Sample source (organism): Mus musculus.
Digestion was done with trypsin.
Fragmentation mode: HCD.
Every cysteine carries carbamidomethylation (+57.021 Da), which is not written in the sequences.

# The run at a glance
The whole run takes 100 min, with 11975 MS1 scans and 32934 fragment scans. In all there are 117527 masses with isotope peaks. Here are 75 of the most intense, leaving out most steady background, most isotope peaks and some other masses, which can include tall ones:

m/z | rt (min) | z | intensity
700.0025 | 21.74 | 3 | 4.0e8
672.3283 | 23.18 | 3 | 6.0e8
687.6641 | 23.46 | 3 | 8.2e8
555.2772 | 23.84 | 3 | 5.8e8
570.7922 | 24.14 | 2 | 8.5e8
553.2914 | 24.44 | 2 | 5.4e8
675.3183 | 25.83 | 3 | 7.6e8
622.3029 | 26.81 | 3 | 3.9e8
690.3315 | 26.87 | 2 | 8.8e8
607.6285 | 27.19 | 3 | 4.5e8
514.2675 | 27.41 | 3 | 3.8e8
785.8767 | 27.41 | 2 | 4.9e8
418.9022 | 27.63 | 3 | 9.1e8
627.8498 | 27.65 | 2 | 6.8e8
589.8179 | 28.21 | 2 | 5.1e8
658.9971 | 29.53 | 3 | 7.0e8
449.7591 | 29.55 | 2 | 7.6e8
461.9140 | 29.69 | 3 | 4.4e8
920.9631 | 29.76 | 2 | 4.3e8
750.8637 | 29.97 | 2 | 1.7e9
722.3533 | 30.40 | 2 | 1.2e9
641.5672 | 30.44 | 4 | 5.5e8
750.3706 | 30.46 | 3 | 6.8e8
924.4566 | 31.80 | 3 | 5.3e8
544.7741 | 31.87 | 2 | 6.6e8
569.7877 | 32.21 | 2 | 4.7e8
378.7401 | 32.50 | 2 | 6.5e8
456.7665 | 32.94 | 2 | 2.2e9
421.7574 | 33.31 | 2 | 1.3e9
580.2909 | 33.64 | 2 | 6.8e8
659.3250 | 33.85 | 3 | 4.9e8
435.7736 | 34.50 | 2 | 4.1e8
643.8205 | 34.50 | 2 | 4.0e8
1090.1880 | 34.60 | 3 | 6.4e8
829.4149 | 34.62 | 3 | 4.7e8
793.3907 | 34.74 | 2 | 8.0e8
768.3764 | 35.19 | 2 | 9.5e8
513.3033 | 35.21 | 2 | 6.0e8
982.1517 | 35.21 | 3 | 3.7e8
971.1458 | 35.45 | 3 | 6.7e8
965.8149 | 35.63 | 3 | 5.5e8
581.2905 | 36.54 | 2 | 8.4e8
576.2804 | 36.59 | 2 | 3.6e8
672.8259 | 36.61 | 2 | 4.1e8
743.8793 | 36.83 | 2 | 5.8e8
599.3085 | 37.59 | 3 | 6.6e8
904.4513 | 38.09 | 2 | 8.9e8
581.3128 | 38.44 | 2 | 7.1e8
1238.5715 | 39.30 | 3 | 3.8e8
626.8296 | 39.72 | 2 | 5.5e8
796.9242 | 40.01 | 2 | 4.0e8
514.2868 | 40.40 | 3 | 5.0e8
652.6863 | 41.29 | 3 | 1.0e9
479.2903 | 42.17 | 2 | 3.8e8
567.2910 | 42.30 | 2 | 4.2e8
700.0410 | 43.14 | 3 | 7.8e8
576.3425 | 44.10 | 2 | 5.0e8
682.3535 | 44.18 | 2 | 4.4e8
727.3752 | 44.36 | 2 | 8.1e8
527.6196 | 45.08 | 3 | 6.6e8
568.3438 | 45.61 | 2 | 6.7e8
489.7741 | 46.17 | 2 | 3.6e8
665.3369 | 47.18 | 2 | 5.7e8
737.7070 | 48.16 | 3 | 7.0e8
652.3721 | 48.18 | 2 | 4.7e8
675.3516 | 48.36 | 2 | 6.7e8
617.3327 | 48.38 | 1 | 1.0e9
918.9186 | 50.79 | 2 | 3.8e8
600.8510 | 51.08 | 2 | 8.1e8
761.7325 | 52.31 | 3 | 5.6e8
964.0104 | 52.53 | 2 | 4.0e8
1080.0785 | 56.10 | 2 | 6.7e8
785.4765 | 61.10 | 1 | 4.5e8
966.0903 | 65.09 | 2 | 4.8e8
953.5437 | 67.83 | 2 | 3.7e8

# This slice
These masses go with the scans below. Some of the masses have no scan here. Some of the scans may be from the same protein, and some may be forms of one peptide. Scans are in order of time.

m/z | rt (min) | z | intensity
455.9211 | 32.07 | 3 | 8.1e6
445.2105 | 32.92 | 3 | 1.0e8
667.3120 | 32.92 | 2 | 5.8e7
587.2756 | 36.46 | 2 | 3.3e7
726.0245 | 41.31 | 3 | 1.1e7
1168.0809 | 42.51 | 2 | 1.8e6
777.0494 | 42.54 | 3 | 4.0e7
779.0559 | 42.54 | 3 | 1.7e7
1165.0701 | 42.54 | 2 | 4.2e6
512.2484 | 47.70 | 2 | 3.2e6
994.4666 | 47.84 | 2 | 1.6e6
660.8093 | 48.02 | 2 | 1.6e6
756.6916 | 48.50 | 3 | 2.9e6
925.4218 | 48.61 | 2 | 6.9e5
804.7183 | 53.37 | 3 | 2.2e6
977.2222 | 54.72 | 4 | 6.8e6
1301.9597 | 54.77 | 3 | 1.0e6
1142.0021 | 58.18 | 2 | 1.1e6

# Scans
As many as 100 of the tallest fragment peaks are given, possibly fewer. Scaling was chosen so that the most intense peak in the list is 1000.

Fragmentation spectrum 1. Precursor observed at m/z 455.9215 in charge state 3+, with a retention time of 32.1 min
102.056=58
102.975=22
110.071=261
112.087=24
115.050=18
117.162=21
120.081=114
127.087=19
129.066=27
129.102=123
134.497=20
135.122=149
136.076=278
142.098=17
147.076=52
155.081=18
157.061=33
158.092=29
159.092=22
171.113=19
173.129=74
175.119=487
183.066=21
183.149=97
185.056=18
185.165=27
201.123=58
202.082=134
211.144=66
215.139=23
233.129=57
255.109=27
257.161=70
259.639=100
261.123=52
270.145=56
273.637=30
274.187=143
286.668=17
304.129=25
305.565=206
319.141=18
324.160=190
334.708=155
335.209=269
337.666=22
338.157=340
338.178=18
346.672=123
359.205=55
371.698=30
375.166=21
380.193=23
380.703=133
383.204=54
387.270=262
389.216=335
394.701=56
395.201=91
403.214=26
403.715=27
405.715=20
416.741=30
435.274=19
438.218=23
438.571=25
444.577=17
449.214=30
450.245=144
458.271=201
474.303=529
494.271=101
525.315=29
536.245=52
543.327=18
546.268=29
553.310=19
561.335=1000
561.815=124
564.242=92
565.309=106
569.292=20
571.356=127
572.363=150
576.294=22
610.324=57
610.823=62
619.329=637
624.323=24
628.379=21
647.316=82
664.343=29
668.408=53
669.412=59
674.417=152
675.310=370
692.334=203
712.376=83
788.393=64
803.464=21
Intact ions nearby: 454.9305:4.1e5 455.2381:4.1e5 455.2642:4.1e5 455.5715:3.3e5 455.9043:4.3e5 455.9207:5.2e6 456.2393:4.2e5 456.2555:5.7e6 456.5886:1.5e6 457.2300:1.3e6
Peptide: KDRYEISSLVR
Estimated confidence: 99%
Matched peaks: imm E (102.056) | imm R-NH3 (112.087) | imm Y (136.076) | y1-NH3 (158.092) | internal-IS-CO (173.129) | y1 (175.119) | internal-IS (201.123) | y2-NH3 (257.161) | b4-NH3²⁺ (273.637) | y2 (274.187) | b5-H2O²⁺ (337.666) | b5-NH3²⁺ (338.157) | b5²⁺ (346.672) | b3-NH3 (383.204) | y3 (387.270) | b6-NH3²⁺ (394.701) | b6²⁺ (403.214) | b7-NH3²⁺ (438.218) | internal-RYE (449.214) | parent-NH3³⁺ (450.245) | y4 (474.303) | y5-H2O (543.327) | b4-NH3 (546.268) | y5 (561.335) | y9²⁺ (561.815) | internal-DRYE (564.242) | y10-H2O²⁺ (610.324) | y10-H2O²⁺ M+1 (610.823) | y10²⁺ (619.329) | a5 (664.343) | y6 (674.417) | b5-NH3 (675.310) | b5 (692.334) | b6-NH3 (788.393) | y7 (803.464)

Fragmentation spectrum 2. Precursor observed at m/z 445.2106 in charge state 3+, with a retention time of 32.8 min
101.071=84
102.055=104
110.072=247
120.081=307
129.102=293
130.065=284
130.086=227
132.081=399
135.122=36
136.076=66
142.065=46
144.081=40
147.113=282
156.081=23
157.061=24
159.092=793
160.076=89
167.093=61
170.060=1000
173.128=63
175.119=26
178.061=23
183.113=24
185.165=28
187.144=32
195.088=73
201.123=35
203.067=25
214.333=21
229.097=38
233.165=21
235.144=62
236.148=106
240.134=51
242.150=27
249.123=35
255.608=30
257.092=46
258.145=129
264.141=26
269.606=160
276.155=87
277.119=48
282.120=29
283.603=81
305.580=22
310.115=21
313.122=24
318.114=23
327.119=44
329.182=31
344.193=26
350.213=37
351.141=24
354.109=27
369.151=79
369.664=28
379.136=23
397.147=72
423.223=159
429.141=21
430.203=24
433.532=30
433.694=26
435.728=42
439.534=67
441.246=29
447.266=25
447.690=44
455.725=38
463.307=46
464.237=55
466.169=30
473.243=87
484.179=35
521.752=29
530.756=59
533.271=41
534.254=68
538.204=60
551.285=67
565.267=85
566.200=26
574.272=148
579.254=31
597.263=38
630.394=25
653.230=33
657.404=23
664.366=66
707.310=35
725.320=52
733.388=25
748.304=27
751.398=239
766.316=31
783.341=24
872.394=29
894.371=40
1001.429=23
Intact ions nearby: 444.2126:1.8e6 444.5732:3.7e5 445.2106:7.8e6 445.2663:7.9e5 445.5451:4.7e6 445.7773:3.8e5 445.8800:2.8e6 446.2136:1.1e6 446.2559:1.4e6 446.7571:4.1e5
Peptide: WSDGHSLQFEK
Estimated confidence: 99%
Matched peaks: imm Q (101.071) | imm E (102.055) | imm H (110.072) | imm F (120.081) | y1-H2O (129.102) | y1-NH3 (130.086) | y1 (147.113) | imm W (159.092) | internal-GH-CO (167.093) | internal-SL-CO (173.128) | internal-SL-H2O (183.113) | internal-GH (195.088) | internal-SL (201.123) | internal-SD (203.067) | internal-LQ (242.150) | internal-FE-CO (249.123) | y2-H2O (258.145) | y2 (276.155) | internal-FE (277.119) | internal-GHS (282.120) | internal-DGH (310.115) | internal-SLQ (329.182) | internal-SDGH (397.147) | y3 (423.223) | y7-H2O²⁺ (435.728) | parent-NH3³⁺ (439.534) | b8-NH3²⁺ (447.690) | y8-H2O²⁺ (464.237) | y8²⁺ (473.243) | y9-H2O²⁺ (521.752) | y9²⁺ (530.756) | y4-H2O (533.271) | y4-NH3 (534.254) | y4 (551.285) | y10-H2O²⁺ (565.267) | y10²⁺ (574.272) | y5 (664.366) | y6-H2O (733.388) | y6 (751.398) | b7 (783.341) | b8-NH3 (894.371)

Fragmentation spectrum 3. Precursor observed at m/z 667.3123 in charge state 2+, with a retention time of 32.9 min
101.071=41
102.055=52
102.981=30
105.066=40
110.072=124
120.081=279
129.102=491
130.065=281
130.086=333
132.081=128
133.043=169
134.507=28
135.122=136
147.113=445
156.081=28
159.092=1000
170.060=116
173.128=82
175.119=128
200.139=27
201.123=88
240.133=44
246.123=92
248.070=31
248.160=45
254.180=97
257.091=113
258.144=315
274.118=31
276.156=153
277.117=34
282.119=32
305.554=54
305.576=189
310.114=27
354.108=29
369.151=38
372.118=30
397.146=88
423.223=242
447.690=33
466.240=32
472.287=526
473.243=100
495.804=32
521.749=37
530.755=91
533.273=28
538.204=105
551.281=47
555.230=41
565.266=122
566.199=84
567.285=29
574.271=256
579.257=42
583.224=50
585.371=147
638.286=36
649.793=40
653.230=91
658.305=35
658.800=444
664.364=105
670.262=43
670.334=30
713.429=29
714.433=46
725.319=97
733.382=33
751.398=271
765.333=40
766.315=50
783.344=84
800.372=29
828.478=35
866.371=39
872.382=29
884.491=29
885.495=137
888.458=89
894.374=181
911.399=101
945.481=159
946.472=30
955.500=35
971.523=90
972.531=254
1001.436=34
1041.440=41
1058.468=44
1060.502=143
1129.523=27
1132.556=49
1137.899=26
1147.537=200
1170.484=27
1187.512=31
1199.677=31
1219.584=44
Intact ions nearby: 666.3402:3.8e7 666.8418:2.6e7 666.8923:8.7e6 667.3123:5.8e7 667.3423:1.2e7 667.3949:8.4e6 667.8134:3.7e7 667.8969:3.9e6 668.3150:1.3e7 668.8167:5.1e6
Same neutral mass as scan 2, at another charge and at about the same time. Shared peaks include scan 2's y2, y3, y4, y5, y6, y8²⁺, y9²⁺ and y10²⁺.
Peptide: WSDGHSLQFEK
Estimated confidence: 99%
Matched peaks: imm Q (101.071) | imm E (102.055) | imm H (110.072) | imm F (120.081) | y1-H2O (129.102) | y1-NH3 (130.086) | y1 (147.113) | imm W (159.092) | a2 (246.123) | y2-H2O (258.144) | b2 (274.118) | y2 (276.156) | internal-FE (277.117) | internal-GHS (282.119) | internal-DGH (310.114) | internal-SDGH (397.146) | y3 (423.223) | b8-NH3²⁺ (447.690) | internal-HSLQ (466.240) | y8²⁺ (473.243) | y9-H2O²⁺ (521.749) | y9²⁺ (530.755) | y4-H2O (533.273) | y4 (551.281) | a5 (555.230) | y10-H2O²⁺ (565.266) | y10²⁺ (574.271) | b5 (583.224) | parent-H2O²⁺ (658.305) | parent-NH3²⁺ (658.800) | y5 (664.364) | b6 (670.262) | y6-H2O (733.382) | y6 (751.398) | b7-H2O (765.333) | b7 (783.344) | y7 (888.458) | b8-NH3 (894.374) | b8 (911.399) | y8 (945.481) | b9-NH3 (1041.440) | b9 (1058.468) | y9 (1060.502) | y10-H2O (1129.523) | y10 (1147.537) | b10-NH3 (1170.484) | b10 (1187.512)
Probable second peptide in the scan: ISCSGNQLPTVR [z=2] - y1 (175.119) | b2 (201.123) | y4 (472.287) | y5 (585.371) | y6 (713.429) | y8 (884.491) | y9 (971.523)

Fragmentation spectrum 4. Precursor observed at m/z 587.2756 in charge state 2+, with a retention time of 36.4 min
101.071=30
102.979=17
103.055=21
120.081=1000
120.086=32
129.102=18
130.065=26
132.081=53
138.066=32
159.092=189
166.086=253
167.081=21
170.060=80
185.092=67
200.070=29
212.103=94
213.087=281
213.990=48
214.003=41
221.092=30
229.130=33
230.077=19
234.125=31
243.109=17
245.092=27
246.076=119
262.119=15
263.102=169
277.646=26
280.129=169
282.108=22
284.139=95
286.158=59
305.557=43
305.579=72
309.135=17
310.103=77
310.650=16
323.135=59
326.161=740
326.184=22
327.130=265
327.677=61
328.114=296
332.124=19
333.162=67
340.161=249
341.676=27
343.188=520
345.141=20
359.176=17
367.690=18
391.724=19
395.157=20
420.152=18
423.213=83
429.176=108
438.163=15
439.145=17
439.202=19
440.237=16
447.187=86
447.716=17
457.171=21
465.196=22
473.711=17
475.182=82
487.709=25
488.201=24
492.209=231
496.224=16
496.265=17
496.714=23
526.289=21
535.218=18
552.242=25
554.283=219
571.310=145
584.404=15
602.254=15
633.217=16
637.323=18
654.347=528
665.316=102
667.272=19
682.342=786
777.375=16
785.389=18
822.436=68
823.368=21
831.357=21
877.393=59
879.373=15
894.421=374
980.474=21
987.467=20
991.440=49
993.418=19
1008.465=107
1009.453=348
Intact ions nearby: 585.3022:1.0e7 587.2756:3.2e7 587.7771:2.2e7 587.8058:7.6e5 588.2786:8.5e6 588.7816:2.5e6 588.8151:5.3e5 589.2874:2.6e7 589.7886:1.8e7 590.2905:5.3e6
Peptide: WRPNQPDNF
Estimated confidence: 99%
Matched peaks: imm Q (101.071) | imm F (120.081) | imm W (159.092) | y1 (166.086) | internal-PD-CO (185.092) | internal-PN (212.103) | internal-PD (213.087) | internal-DN (230.077) | internal-NQ (243.109) | y2-H2O (262.119) | y2-NH3 (263.102) | b4²⁺ (277.646) | y2 (280.129) | b2-NH3 (326.161) | internal-PDN (327.130) | b5-NH3²⁺ (333.162) | internal-PNQ (340.161) | b5²⁺ (341.676) | b2 (343.188) | y3 (395.157) | b3-NH3 (423.213) | b7-NH3²⁺ (439.202) | b3 (440.237) | b7²⁺ (447.716) | y4-NH3 (475.182) | y4 (492.209) | b8-NH3²⁺ (496.224) | internal-RPNQ (496.265) | a4 (526.289) | internal-PNQPD (552.242) | b4 (554.283) | y5-H2O (602.254) | a5 (654.347) | b5-NH3 (665.316) | b5 (682.342) | y7 (831.357) | b7-NH3 (877.393) | b7 (894.421) | a8 (980.474) | y8 (987.467) | b8-NH3 (991.440) | b8 (1008.465)

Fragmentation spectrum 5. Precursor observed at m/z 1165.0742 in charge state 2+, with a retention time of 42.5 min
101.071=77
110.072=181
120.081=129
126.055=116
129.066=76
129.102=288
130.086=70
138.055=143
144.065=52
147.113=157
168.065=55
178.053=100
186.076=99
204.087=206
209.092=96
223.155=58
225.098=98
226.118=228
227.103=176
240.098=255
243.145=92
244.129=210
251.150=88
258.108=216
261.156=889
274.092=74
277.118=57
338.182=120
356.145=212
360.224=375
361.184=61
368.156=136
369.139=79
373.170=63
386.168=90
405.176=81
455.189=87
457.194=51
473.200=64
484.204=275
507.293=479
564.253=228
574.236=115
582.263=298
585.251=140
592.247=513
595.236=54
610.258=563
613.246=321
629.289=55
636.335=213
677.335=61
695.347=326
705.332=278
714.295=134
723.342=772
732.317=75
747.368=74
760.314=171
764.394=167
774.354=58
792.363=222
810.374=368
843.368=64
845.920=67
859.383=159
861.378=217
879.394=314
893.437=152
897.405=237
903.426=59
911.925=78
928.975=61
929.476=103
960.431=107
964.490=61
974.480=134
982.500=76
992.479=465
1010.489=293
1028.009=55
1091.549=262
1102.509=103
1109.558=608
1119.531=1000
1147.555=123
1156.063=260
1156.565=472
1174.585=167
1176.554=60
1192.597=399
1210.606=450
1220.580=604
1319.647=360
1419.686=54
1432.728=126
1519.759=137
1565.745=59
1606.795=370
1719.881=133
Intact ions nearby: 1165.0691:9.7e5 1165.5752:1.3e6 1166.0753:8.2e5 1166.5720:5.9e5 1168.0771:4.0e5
Peptide: EQQSHLSSIVTPEEQEFVNK
Estimated confidence: 99%
Matched peaks: imm Q (101.071) | imm H (110.072) | imm F (120.081) | y1-H2O (129.102) | y1-NH3 (130.086) | y1 (147.113) | internal-PE-H2O (209.092) | internal-HL-CO (223.155) | internal-SH (225.098) | internal-PE (227.103) | b2-H2O (240.098) | y2-H2O (243.145) | y2-NH3 (244.129) | internal-HL (251.150) | b2 (258.108) | y2 (261.156) | internal-EF (277.118) | internal-SHL (338.182) | internal-PEE (356.145) | y3 (360.224) | internal-FVN (361.184) | b3-H2O (368.156) | b3-NH3 (369.139) | b3 (386.168) | internal-QEF (405.176) | b4-H2O (455.189) | internal-TPEE (457.194) | b4 (473.200) | internal-PEEQ (484.204) | y4 (507.293) | a5 (582.263) | b5-H2O (592.247) | b5 (610.258) | internal-PEEQE (613.246) | y5 (636.335) | a6 (695.347) | b6-H2O (705.332) | b6 (723.342) | y6-NH3 (747.368) | internal-PEEQEF (760.314) | y6 (764.394) | b7-H2O (792.363) | b7 (810.374) | b8-H2O (879.394) | y7 (893.437) | b8 (897.405) | b16²⁺ (911.925) | y16²⁺ (928.975) | y16²⁺ M+1 (929.476) | a9 (982.500) | b9-H2O (992.479) | b9 (1010.489) | y18-NH3²⁺ (1028.009) | b10-H2O (1091.549) | y9-NH3 (1102.509) | b10 (1109.558) | y9 (1119.531) | parent-H2O²⁺ (1156.063) | parent-NH3²⁺ (1156.565) | b11-H2O (1192.597) | b11 (1210.606) | y10 (1220.580) | y11 (1319.647) | b13-NH3 (1419.686) | y12 (1432.728) | y13 (1519.759) | b14 (1565.745) | y14 (1606.795) | y15 (1719.881)

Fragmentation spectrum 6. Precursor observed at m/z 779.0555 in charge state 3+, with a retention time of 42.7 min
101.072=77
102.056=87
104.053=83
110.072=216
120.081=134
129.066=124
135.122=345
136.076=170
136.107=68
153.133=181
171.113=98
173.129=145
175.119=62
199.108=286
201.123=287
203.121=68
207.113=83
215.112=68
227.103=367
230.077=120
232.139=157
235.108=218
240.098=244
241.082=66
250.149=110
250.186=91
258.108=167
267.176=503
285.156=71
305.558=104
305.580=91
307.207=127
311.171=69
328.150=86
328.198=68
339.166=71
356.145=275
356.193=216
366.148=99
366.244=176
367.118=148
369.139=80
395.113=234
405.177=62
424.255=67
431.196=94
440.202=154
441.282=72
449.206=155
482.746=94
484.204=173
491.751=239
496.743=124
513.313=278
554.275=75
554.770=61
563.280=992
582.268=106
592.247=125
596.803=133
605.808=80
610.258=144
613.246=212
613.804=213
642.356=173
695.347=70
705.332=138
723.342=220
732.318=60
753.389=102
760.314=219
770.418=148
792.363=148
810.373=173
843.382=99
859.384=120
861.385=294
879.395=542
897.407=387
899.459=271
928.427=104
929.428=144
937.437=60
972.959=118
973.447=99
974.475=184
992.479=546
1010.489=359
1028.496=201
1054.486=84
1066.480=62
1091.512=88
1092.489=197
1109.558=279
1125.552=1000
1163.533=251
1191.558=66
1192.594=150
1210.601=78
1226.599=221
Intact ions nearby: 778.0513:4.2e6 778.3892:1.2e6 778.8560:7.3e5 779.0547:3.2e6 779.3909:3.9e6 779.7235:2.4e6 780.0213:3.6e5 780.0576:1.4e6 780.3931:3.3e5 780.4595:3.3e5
Compared with scan 5, the neutral mass is about 6.01 Da heavier. Recurring here: scan 5's b2, b5, b6, b7, b8, b9, b10 and b11. Shifted by that mass: that scan's y3 to 366.244, y4 to 513.313, y5 to 642.356, y6 to 770.418, y7 to 899.459.
Peptide: EQQSHLSSIVTPEEQEFVNK(+6.02)
Estimated confidence: 99%
Matched peaks: imm Q (101.072) | a1 (102.056) | imm H (110.072) | imm F (120.081) | y1-H2O (135.122) | y1-NH3 (136.107) | y1 (153.133) | internal-TP-CO (171.113) | internal-LS-CO (173.129) | internal-TP (199.108) | internal-LS (201.123) | internal-PE (227.103) | b2-H2O (240.098) | b2-NH3 (241.082) | y2-NH3 (250.149) | b2 (258.108) | y2 (267.176) | internal-TPE (328.150) | internal-PEE (356.145) | y3 (366.244) | b3-NH3 (369.139) | internal-QEF (405.177) | b8-H2O²⁺ (440.202) | b8²⁺ (449.206) | internal-PEEQ (484.204) | b9-H2O²⁺ (496.743) | y4 (513.313) | y9-H2O²⁺ (554.275) | y9-NH3²⁺ (554.770) | y9²⁺ (563.280) | b5-H2O (592.247) | b11-H2O²⁺ (596.803) | b11²⁺ (605.808) | b5 (610.258) | internal-PEEQE (613.246) | y10²⁺ (613.804) | y5 (642.356) | a6 (695.347) | b6-H2O (705.332) | b6 (723.342) | y6-NH3 (753.389) | internal-PEEQEF (760.314) | y6 (770.418) | b7-H2O (792.363) | b7 (810.373) | b8-H2O (879.395) | b8 (897.407) | y7 (899.459) | b9-H2O (992.479) | b9 (1010.489) | y8 (1028.496) | b10 (1109.558) | y9 (1125.552) | b11-H2O (1192.594) | b11 (1210.601) | y10 (1226.599)

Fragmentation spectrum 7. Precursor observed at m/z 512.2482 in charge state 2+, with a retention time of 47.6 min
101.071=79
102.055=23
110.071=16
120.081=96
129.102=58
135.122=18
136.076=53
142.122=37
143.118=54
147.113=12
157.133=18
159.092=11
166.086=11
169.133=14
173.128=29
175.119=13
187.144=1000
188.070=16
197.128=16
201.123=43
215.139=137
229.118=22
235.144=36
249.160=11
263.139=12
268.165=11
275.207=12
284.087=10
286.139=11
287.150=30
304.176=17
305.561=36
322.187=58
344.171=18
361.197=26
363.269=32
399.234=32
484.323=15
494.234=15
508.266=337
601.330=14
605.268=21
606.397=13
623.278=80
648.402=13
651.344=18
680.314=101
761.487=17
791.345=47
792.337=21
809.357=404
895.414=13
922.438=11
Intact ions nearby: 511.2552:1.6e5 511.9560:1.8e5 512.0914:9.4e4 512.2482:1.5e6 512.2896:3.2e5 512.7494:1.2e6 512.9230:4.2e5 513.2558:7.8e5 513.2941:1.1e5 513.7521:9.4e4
Peptide: TIEGDFRW
Estimated confidence: 99%
Matched peaks: imm E (102.055) | imm F (120.081) | imm W (159.092) | a2 (187.144) | b2-H2O (197.128) | b2 (215.139) | internal-FR (304.176) | y2-NH3 (344.171) | y2 (361.197) | y3 (508.266) | y5 (680.314) | y6-H2O (791.345) | y6-NH3 (792.337) | y6 (809.357) | y7 (922.438)

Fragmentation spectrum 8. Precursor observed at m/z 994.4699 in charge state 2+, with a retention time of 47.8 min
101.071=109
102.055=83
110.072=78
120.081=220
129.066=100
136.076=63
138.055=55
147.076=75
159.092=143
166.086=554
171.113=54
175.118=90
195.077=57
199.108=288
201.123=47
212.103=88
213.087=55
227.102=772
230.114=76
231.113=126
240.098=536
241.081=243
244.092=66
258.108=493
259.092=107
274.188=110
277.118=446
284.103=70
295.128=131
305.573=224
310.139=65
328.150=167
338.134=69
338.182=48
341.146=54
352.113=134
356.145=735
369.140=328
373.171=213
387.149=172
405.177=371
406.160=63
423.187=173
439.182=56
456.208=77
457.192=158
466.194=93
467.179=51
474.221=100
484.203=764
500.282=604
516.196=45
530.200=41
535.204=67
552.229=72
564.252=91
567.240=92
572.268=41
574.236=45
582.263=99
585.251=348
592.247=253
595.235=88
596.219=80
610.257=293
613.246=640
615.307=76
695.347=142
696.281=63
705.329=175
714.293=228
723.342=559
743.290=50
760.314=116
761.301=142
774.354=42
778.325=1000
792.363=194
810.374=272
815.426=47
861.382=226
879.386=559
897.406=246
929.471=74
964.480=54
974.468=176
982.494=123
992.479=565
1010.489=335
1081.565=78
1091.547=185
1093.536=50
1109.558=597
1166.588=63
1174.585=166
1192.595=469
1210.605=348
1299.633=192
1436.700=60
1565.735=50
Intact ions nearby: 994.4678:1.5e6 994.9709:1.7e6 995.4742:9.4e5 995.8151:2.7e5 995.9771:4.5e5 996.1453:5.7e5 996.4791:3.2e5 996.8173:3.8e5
Relative to scan 5, this peptide measures about 341.21 Da lighter. Recurring here: scan 5's b5, b6, b7, b8, b9, b10, b11 and b14. Shifted by that mass: that scan's y4 to 166.086 (y1 here), y5 to 295.128 (y2 here), y6 to 423.187 (y3 here), y7 to 552.229 (y4 here), y9 to 778.325 (y6 here).
Peptide: EQQSHLSSIVTPEEQEF
Estimated confidence: 99%
Matched peaks: imm Q (101.071) | a1 (102.055) | imm H (110.072) | imm F (120.081) | y1 (166.086) | internal-TP-CO (171.113) | internal-TP (199.108) | internal-LS (201.123) | internal-PE (227.102) | a2 (230.114) | b2-H2O (240.098) | b2-NH3 (241.081) | b2 (258.108) | internal-EE (259.092) | y2-H2O (277.118) | y2 (295.128) | internal-TPE-H2O (310.139) | internal-TPE (328.150) | internal-PEE-H2O (338.134) | internal-SHL (338.182) | internal-PEE (356.145) | b3-NH3 (369.140) | internal-EEQ (387.149) | y3-H2O (405.177) | y3-NH3 (406.160) | y3 (423.187) | internal-TPEE (457.192) | internal-PEEQ (484.203) | internal-EEQE (516.196) | y4-NH3 (535.204) | y4 (552.229) | a5 (582.263) | b5-H2O (592.247) | b5 (610.257) | internal-PEEQE (613.246) | a6 (695.347) | b6-H2O (705.329) | b6 (723.342) | y6-H2O (760.314) | y6-NH3 (761.301) | y6 (778.325) | b7-H2O (792.363) | b7 (810.374) | b8 (897.406) | a9 (982.494) | b9-H2O (992.479) | b9 (1010.489) | a10 (1081.565) | b10-H2O (1091.547) | b10 (1109.558) | b11-H2O (1192.595) | b11 (1210.605) | b13 (1436.700) | b14 (1565.735)

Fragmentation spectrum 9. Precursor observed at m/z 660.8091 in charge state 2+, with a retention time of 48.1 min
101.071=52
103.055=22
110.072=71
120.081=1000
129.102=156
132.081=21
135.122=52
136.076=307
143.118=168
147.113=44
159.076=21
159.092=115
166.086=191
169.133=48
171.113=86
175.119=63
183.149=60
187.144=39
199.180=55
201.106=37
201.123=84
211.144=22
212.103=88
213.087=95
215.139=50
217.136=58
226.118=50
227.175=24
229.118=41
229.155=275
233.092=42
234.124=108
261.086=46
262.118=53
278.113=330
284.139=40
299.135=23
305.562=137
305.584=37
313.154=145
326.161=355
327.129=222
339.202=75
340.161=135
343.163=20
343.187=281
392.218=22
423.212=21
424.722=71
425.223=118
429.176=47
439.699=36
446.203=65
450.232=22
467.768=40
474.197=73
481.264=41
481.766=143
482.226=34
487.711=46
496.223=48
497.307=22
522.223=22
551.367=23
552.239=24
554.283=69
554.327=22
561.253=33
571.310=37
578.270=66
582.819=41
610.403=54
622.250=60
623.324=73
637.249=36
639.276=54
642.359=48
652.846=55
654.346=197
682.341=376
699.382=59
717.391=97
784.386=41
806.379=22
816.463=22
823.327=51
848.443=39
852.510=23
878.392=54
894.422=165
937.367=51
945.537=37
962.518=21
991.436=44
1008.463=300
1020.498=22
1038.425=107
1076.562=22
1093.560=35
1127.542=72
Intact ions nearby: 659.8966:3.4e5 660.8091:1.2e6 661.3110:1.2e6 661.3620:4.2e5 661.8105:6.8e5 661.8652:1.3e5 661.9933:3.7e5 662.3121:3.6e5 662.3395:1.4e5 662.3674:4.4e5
Compared with scan 4, the neutral mass is about 147.07 Da heavier. The peaks in common include scan 4's b2, b4, b5, b7, b8 and y1. Moved by the same mass: that scan's y4 to 639.276 (y5 here).
Peptide: WRPNQPDNFF
Estimated confidence: 99%
Matched peaks: imm Q (101.071) | imm F (120.081) | imm W (159.092) | y1 (166.086) | y2 (313.154) | b2-NH3 (326.161) | internal-PDN (327.129) | internal-PNQ (340.161) | b2 (343.187) | b3-NH3 (423.212) | internal-PDNF (474.197) | b8-NH3²⁺ (496.223) | internal-PNQPD (552.239) | b4 (554.283) | b9²⁺ (578.270) | y5-NH3 (622.250) | y5 (639.276) | a5 (654.346) | b5 (682.341) | b7 (894.422) | b8-NH3 (991.436) | b8 (1008.463)

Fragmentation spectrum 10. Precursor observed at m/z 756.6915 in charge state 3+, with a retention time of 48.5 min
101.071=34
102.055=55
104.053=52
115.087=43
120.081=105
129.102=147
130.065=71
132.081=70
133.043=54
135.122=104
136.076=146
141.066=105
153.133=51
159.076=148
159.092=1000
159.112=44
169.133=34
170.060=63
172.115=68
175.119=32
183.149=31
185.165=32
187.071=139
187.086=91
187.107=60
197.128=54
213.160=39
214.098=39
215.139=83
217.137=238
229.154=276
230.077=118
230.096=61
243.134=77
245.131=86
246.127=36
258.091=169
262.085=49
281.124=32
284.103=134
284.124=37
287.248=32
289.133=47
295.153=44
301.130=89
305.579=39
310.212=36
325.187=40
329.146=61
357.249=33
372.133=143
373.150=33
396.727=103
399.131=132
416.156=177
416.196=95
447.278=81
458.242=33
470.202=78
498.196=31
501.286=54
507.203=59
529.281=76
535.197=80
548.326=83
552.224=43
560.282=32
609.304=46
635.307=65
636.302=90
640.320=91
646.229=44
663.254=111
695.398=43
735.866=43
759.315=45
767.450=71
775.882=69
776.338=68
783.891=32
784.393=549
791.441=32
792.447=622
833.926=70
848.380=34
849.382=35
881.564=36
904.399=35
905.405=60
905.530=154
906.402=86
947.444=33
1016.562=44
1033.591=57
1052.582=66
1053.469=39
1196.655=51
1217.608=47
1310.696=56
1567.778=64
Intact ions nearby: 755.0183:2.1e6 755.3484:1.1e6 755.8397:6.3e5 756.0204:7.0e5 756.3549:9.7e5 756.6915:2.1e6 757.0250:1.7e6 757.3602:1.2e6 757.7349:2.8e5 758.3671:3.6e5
Peptide: GEWNDVPCNYQLPFTCK(+6.02)K(+6.02)
Estimated confidence: 99%
Matched peaks: imm Q (101.071) | imm E (102.055) | imm F (120.081) | imm C(cam) (133.043) | y1-H2O (135.122) | imm Y (136.076) | y1 (153.133) | a2 (159.076) | imm W (159.092) | internal-VP-CO (169.133) | b2 (187.071) | internal-VP (197.128) | internal-ND (230.077) | internal-PC-CO (230.096) | internal-PC (258.091) | internal-TC (262.085) | y2 (287.248) | internal-CK(+6.02) (295.153) | internal-WN (301.130) | internal-NDV (329.146) | internal-PCN (372.133) | b3 (373.150) | y6²⁺ (396.727) | internal-WND (416.156) | y3 (447.278) | internal-PCNY (535.197) | y4 (548.326) | internal-PFTCK(+6.02) (640.320) | internal-PCNYQ (663.254) | y5 (695.398) | y11²⁺ (735.866) | y12-NH3²⁺ (775.882) | internal-PCNYQL (776.338) | y12²⁺ (784.393) | y6 (792.447) | y13²⁺ (833.926) | y7 (905.530) | y8-NH3 (1016.562) | y8 (1033.591) | y9 (1196.655) | y10 (1310.696) | y12 (1567.778)

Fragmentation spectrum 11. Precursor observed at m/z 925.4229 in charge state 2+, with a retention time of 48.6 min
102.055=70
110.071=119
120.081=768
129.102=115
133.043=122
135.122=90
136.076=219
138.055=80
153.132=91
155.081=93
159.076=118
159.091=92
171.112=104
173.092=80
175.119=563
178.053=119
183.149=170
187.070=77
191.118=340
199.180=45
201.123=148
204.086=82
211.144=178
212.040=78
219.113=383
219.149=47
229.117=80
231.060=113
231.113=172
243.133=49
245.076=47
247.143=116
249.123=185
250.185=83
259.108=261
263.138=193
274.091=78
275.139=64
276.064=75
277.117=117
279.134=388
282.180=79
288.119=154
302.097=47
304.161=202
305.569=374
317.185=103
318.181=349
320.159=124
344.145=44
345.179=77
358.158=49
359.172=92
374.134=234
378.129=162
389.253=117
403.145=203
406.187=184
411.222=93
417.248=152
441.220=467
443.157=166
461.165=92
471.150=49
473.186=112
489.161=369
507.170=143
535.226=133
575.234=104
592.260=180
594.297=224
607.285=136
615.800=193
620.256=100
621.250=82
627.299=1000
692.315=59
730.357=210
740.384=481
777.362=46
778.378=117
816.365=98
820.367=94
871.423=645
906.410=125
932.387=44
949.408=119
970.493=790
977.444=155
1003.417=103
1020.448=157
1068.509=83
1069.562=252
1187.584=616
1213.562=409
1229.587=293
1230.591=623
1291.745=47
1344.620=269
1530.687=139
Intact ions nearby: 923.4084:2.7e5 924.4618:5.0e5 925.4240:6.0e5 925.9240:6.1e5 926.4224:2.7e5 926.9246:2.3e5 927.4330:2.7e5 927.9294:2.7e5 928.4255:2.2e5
Peptide: FATGEDCVVMIWHER
Estimated confidence: 99%
Matched peaks: imm E (102.055) | imm H (110.071) | imm F (120.081) | imm C(cam) (133.043) | imm W (159.091) | y1 (175.119) | a2 (191.118) | b2 (219.113) | internal-TGE (288.119) | internal-GED (302.097) | y2 (304.161) | b3 (320.159) | b4-H2O (359.172) | internal-TGED (403.145) | y3 (441.220) | b6 (621.250) | y4 (627.299) | y5 (740.384) | y13²⁺ (816.365) | y6 (871.423) | y7 (970.493) | y8 (1069.562) | y9 (1229.587) | y10 (1344.620) | y12 (1530.687)

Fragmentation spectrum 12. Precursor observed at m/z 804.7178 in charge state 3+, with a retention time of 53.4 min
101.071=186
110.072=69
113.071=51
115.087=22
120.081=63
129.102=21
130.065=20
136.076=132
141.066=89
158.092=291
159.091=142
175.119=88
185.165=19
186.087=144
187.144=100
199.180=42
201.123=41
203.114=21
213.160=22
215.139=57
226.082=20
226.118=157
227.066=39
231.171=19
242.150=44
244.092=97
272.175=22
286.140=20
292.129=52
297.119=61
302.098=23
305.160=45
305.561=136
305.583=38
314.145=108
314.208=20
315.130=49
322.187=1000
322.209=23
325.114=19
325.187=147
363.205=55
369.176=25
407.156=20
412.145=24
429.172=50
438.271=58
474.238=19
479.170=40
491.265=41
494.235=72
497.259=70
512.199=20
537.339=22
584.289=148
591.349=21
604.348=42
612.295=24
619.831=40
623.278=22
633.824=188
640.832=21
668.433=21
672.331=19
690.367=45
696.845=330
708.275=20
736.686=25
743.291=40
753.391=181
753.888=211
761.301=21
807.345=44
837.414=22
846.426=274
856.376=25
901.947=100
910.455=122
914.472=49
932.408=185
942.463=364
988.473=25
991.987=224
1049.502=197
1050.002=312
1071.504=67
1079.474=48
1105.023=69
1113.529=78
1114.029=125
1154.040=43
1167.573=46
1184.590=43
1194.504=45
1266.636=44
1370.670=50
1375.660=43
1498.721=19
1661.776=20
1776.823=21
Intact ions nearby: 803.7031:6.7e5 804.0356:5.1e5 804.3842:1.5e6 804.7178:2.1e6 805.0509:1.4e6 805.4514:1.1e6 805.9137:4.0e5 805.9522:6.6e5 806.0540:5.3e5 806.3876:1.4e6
Peptide: NAQDYQWIGLNDRTIEGDFR as its M+1 isotope
Estimated confidence: 99%
Matched peaks: imm Q (101.071) | imm F (120.081) | imm Y (136.076) | a2 (158.092) | imm W (159.091) | y1 (175.119) | b2 (186.087) | internal-TI-CO (187.144) | internal-TI (215.139) | internal-QD (244.092) | internal-YQ (292.129) | b3-NH3 (297.119) | internal-EGD (302.098) | y2-NH3 (305.160) | b3 (314.145) | internal-AQD (315.130) | y2 (322.187) | internal-QDY (407.156) | b4-NH3 (412.145) | b4 (429.172) | y4 (494.235) | y8²⁺ (497.259) | y5 (623.278) | y12²⁺ (696.845) | y13²⁺ (753.391) | y13²⁺ M+1 (753.888) | y7 (837.414) | y14²⁺ (846.426) | y15-NH3²⁺ (901.947) | y15²⁺ (910.455) | y16²⁺ (991.987) | y17²⁺ (1049.502) | y17²⁺ M+1 (1050.002) | y18-NH3²⁺ (1105.023) | y18²⁺ (1113.529) | y18²⁺ M+1 (1114.029) | y12-NH3 (1375.660)

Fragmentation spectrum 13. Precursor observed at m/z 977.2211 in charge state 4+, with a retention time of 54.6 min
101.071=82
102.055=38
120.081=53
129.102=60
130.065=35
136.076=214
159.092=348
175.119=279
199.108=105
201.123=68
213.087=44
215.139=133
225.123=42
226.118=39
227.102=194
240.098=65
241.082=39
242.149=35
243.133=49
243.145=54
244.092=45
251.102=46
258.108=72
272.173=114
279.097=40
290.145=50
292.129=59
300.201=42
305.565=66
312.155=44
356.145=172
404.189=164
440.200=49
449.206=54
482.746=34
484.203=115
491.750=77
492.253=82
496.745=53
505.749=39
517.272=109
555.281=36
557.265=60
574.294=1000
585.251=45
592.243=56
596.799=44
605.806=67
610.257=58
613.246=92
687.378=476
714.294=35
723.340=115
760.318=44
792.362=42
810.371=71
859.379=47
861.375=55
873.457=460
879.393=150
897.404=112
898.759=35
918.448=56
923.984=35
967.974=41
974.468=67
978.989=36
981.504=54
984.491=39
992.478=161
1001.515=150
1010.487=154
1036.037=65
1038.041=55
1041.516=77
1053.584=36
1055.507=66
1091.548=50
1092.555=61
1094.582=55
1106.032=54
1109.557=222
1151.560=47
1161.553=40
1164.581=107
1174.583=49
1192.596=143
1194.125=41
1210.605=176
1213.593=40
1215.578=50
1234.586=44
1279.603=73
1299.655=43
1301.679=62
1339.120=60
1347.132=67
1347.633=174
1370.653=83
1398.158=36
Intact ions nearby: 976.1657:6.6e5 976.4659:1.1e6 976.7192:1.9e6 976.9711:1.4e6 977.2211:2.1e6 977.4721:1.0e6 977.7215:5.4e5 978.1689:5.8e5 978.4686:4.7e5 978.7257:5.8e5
Peptide: EQQSHLSSIVTPEEQEFVNKN(+0.98)AQDYQWIGLNDR as its M+2 isotope
Estimated confidence: 40%
Close rivals: EQQSHLSSIVTPEEQEFVN(+0.98)KNAQDYQWIGLNDR as its M+2 isotope - 40%; EQQSHLSSIVTPEEQEFVNKNAQ(+0.98)DYQWIGLNDR as its M+2 isotope - 10%
Matched peaks (first sequence): imm Q (101.071) | a1 (102.055) | imm F (120.081) | imm Y (136.076) | imm W (159.092) | y1 (175.119) | internal-TP (199.108) | internal-LS (201.123) | internal-PE (227.102) | b2-H2O (240.098) | b2-NH3 (241.082) | internal-NK (243.145) | internal-QD (244.092) | internal-DY-CO (251.102) | b2 (258.108) | internal-DY (279.097) | y2 (290.145) | internal-YQ (292.129) | internal-PEE (356.145) | y3 (404.189) | b8-H2O²⁺ (440.200) | b8²⁺ (449.206) | internal-PEEQ (484.203) | y8-H2O²⁺ (492.253) | b9-H2O²⁺ (496.745) | b9²⁺ (505.749) | y4 (517.272) | b10²⁺ (555.281) | y5-NH3 (557.265) | y5 (574.294) | b5-H2O (592.243) | b11-H2O²⁺ (596.799) | b11²⁺ (605.806) | b5 (610.257) | internal-PEEQE (613.246) | y6 (687.378) | b6 (723.340) | internal-PEEQEF (760.318) | b7-H2O (792.362) | b7 (810.371) | y7 (873.457) | b8-H2O (879.393) | b8 (897.404) | y22³⁺ (898.759) | y16²⁺ (967.974) | y8-NH3 (984.491) | b9-H2O (992.478) | y8 (1001.515) | b9 (1010.487) | y17²⁺ (1041.516) | b10-H2O (1091.548) | b10-H2O M+1 (1092.555) | y18²⁺ (1106.032) | b10 (1109.557) | y19-NH3²⁺ (1161.553) | y9 (1164.581) | b11-H2O (1192.596) | b11 (1210.605) | y20²⁺ (1234.586) | y10 (1279.603) | y22-NH3²⁺ (1339.120) | y22²⁺ (1347.633) | y23²⁺ (1398.158)

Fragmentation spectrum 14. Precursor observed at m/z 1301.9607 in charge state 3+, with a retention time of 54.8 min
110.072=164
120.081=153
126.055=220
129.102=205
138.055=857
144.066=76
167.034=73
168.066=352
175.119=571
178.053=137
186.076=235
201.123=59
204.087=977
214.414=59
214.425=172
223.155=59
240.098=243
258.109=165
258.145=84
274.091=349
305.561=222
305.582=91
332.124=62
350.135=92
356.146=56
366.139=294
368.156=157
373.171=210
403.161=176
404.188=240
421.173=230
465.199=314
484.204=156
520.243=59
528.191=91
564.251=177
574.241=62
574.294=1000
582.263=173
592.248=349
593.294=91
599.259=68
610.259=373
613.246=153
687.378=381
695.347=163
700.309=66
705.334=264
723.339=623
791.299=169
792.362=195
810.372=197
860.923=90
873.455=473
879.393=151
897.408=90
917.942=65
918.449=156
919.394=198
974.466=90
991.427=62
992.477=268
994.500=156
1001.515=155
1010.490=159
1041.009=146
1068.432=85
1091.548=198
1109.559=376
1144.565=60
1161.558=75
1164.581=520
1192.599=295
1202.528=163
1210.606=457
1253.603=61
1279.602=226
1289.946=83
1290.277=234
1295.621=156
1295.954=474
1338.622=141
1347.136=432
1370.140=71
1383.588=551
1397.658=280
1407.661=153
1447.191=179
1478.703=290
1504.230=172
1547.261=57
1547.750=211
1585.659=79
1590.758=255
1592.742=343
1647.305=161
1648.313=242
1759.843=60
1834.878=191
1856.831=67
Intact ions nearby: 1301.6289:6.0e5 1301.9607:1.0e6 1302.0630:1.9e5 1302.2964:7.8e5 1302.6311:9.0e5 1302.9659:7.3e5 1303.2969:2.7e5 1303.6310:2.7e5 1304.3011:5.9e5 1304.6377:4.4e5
Peptide: EQQSHLSSIVTPEEQEFVNKNAQDYQWIGLNDR as its M+1 isotope
Estimated confidence: 99%
Matched peaks: imm H (110.072) | imm F (120.081) | y1 (175.119) | internal-LS (201.123) | b2-H2O (240.098) | b2 (258.109) | internal-PEE (356.146) | b3-H2O (368.156) | y3 (404.188) | internal-PEEQ (484.204) | y5 (574.294) | a5 (582.263) | b5-H2O (592.248) | b5 (610.259) | internal-PEEQE (613.246) | y6 (687.378) | a6 (695.347) | b6-H2O (705.334) | b6 (723.339) | b7-H2O (792.362) | b7 (810.372) | y14²⁺ (860.923) | y7 (873.455) | b8-H2O (879.393) | b8 (897.408) | y15²⁺ (917.942) | y15²⁺ M+1 (918.449) | b9-H2O (992.477) | y8 (1001.515) | b9 (1010.490) | y17²⁺ (1041.009) | b10-H2O (1091.548) | b10 (1109.559) | y9 (1164.581) | b11-H2O (1192.599) | b11 (1210.606) | y10 (1279.602) | parent-H2O³⁺ (1295.621) | parent-NH3³⁺ (1295.954) | y22-NH3²⁺ (1338.622) | y22²⁺ (1347.136) | b24²⁺ (1370.140) | y23²⁺ (1397.658) | y11 (1407.661) | y24²⁺ (1447.191) | y12 (1478.703) | y26²⁺ (1547.261) | b14-H2O (1547.750) | y27²⁺ (1590.758) | y13 (1592.742) | y28²⁺ (1647.305) | y15 (1834.878)

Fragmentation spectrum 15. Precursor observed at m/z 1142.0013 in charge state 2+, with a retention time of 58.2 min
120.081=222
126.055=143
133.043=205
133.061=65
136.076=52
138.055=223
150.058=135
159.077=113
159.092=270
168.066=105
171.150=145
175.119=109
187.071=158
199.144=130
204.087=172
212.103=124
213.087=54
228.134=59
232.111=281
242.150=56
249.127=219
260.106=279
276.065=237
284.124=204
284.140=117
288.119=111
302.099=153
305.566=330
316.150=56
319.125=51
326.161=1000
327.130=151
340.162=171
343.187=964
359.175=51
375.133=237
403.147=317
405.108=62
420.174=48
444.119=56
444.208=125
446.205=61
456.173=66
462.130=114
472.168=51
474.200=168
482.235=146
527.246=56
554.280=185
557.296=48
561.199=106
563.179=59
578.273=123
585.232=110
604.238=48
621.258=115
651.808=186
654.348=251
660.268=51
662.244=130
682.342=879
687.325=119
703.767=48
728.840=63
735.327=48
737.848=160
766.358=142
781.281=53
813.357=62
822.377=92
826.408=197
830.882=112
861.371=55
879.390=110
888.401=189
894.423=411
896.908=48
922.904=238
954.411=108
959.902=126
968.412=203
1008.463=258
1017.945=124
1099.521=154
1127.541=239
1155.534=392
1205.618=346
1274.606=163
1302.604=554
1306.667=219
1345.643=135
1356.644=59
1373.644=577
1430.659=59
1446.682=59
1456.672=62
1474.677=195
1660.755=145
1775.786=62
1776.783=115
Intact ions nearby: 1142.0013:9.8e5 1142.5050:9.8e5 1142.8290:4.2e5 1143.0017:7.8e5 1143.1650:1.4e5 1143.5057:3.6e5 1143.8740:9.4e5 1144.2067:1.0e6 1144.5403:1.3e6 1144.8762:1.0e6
Relative to scan 9, the neutral mass is about 962.38 Da heavier. Shared peaks include that scan's b2, b4, b5, b7, b8 and b9²⁺.
Peptide: WRPNQPDNFFATGEDCVVM
Estimated confidence: 99%
Matched peaks: imm F (120.081) | imm C(cam) (133.043) | y1 (150.058) | internal-TG (159.077) | imm W (159.092) | internal-VV-CO (171.150) | internal-GE (187.071) | internal-VV (199.144) | internal-PN (212.103) | internal-PD (213.087) | internal-CV-CO (232.111) | y2 (249.127) | internal-CV (260.106) | internal-DC (276.065) | internal-TGE (288.119) | internal-GED (302.099) | b2-NH3 (326.161) | internal-PDN (327.130) | internal-PNQ (340.162) | b2 (343.187) | internal-CVV (359.175) | internal-DCV (375.133) | internal-TGED (403.147) | internal-EDC (405.108) | internal-GEDC (462.130) | internal-PDNF (474.200) | b4 (554.280) | b9²⁺ (578.273) | b10²⁺ (651.808) | a5 (654.348) | b5 (682.342) | b11²⁺ (687.325) | b12-H2O²⁺ (728.840) | b12²⁺ (737.848) | b13²⁺ (766.358) | b14-NH3²⁺ (822.377) | b14²⁺ (830.882) | b15-H2O²⁺ (879.390) | b15²⁺ (888.401) | b7 (894.423) | b16-NH3²⁺ (959.902) | b16²⁺ (968.412) | b8 (1008.463) | b17²⁺ (1017.945) | a9 (1127.541) | b9 (1155.534) | a10 (1274.606) | b10 (1302.604) | a11 (1345.643) | b11 (1373.644) | b12-H2O (1456.672) | b12 (1474.677) | b14 (1660.755) | b15 (1775.786) | b15 M+1 (1776.783)

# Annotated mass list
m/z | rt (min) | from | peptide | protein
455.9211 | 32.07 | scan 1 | KDRYEISSLVR | Acan
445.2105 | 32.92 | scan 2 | WSDGHSLQFEK | Acan
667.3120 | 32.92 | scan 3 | WSDGHSLQFEK | Acan
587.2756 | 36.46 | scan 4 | WRPNQPDNF | Acan
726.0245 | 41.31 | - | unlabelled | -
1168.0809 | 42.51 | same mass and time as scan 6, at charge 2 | EQQSHLSSIVTPEEQEFVNK(+6.02) | Acan
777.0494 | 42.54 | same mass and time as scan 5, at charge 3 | EQQSHLSSIVTPEEQEFVNK | Acan
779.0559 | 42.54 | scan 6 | EQQSHLSSIVTPEEQEFVNK(+6.02) | Acan
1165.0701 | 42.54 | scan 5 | EQQSHLSSIVTPEEQEFVNK | Acan
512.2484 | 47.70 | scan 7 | TIEGDFRW | Acan
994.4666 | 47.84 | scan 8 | EQQSHLSSIVTPEEQEF | Acan
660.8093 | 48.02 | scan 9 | WRPNQPDNFF | Acan
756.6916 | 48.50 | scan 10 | GEWNDVPCNYQLPFTCK(+6.02)K(+6.02) | Acan
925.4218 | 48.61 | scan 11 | FATGEDCVVMIWHER | Acan
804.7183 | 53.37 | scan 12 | NAQDYQWIGLNDRTIEGDFR as its M+1 isotope | Acan
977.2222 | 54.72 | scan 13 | EQQSHLSSIVTPEEQEFVNKN(+0.98)AQDYQWIGLNDR as its M+2 isotope (uncertain) | Acan
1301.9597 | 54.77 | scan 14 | EQQSHLSSIVTPEEQEFVNKNAQDYQWIGLNDR as its M+1 isotope | Acan
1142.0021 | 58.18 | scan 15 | WRPNQPDNFFATGEDCVVM | Acan

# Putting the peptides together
- Scans 1, 2, 3, 4, 5, 6, 7, 8, 9, 10, 11, 12, 13, 14 and 15: 12 peptides of Aggrecan core protein (Acan, Q61282). These scans cover residues 1952-2044 and 2065-2075 of its 2132 residues.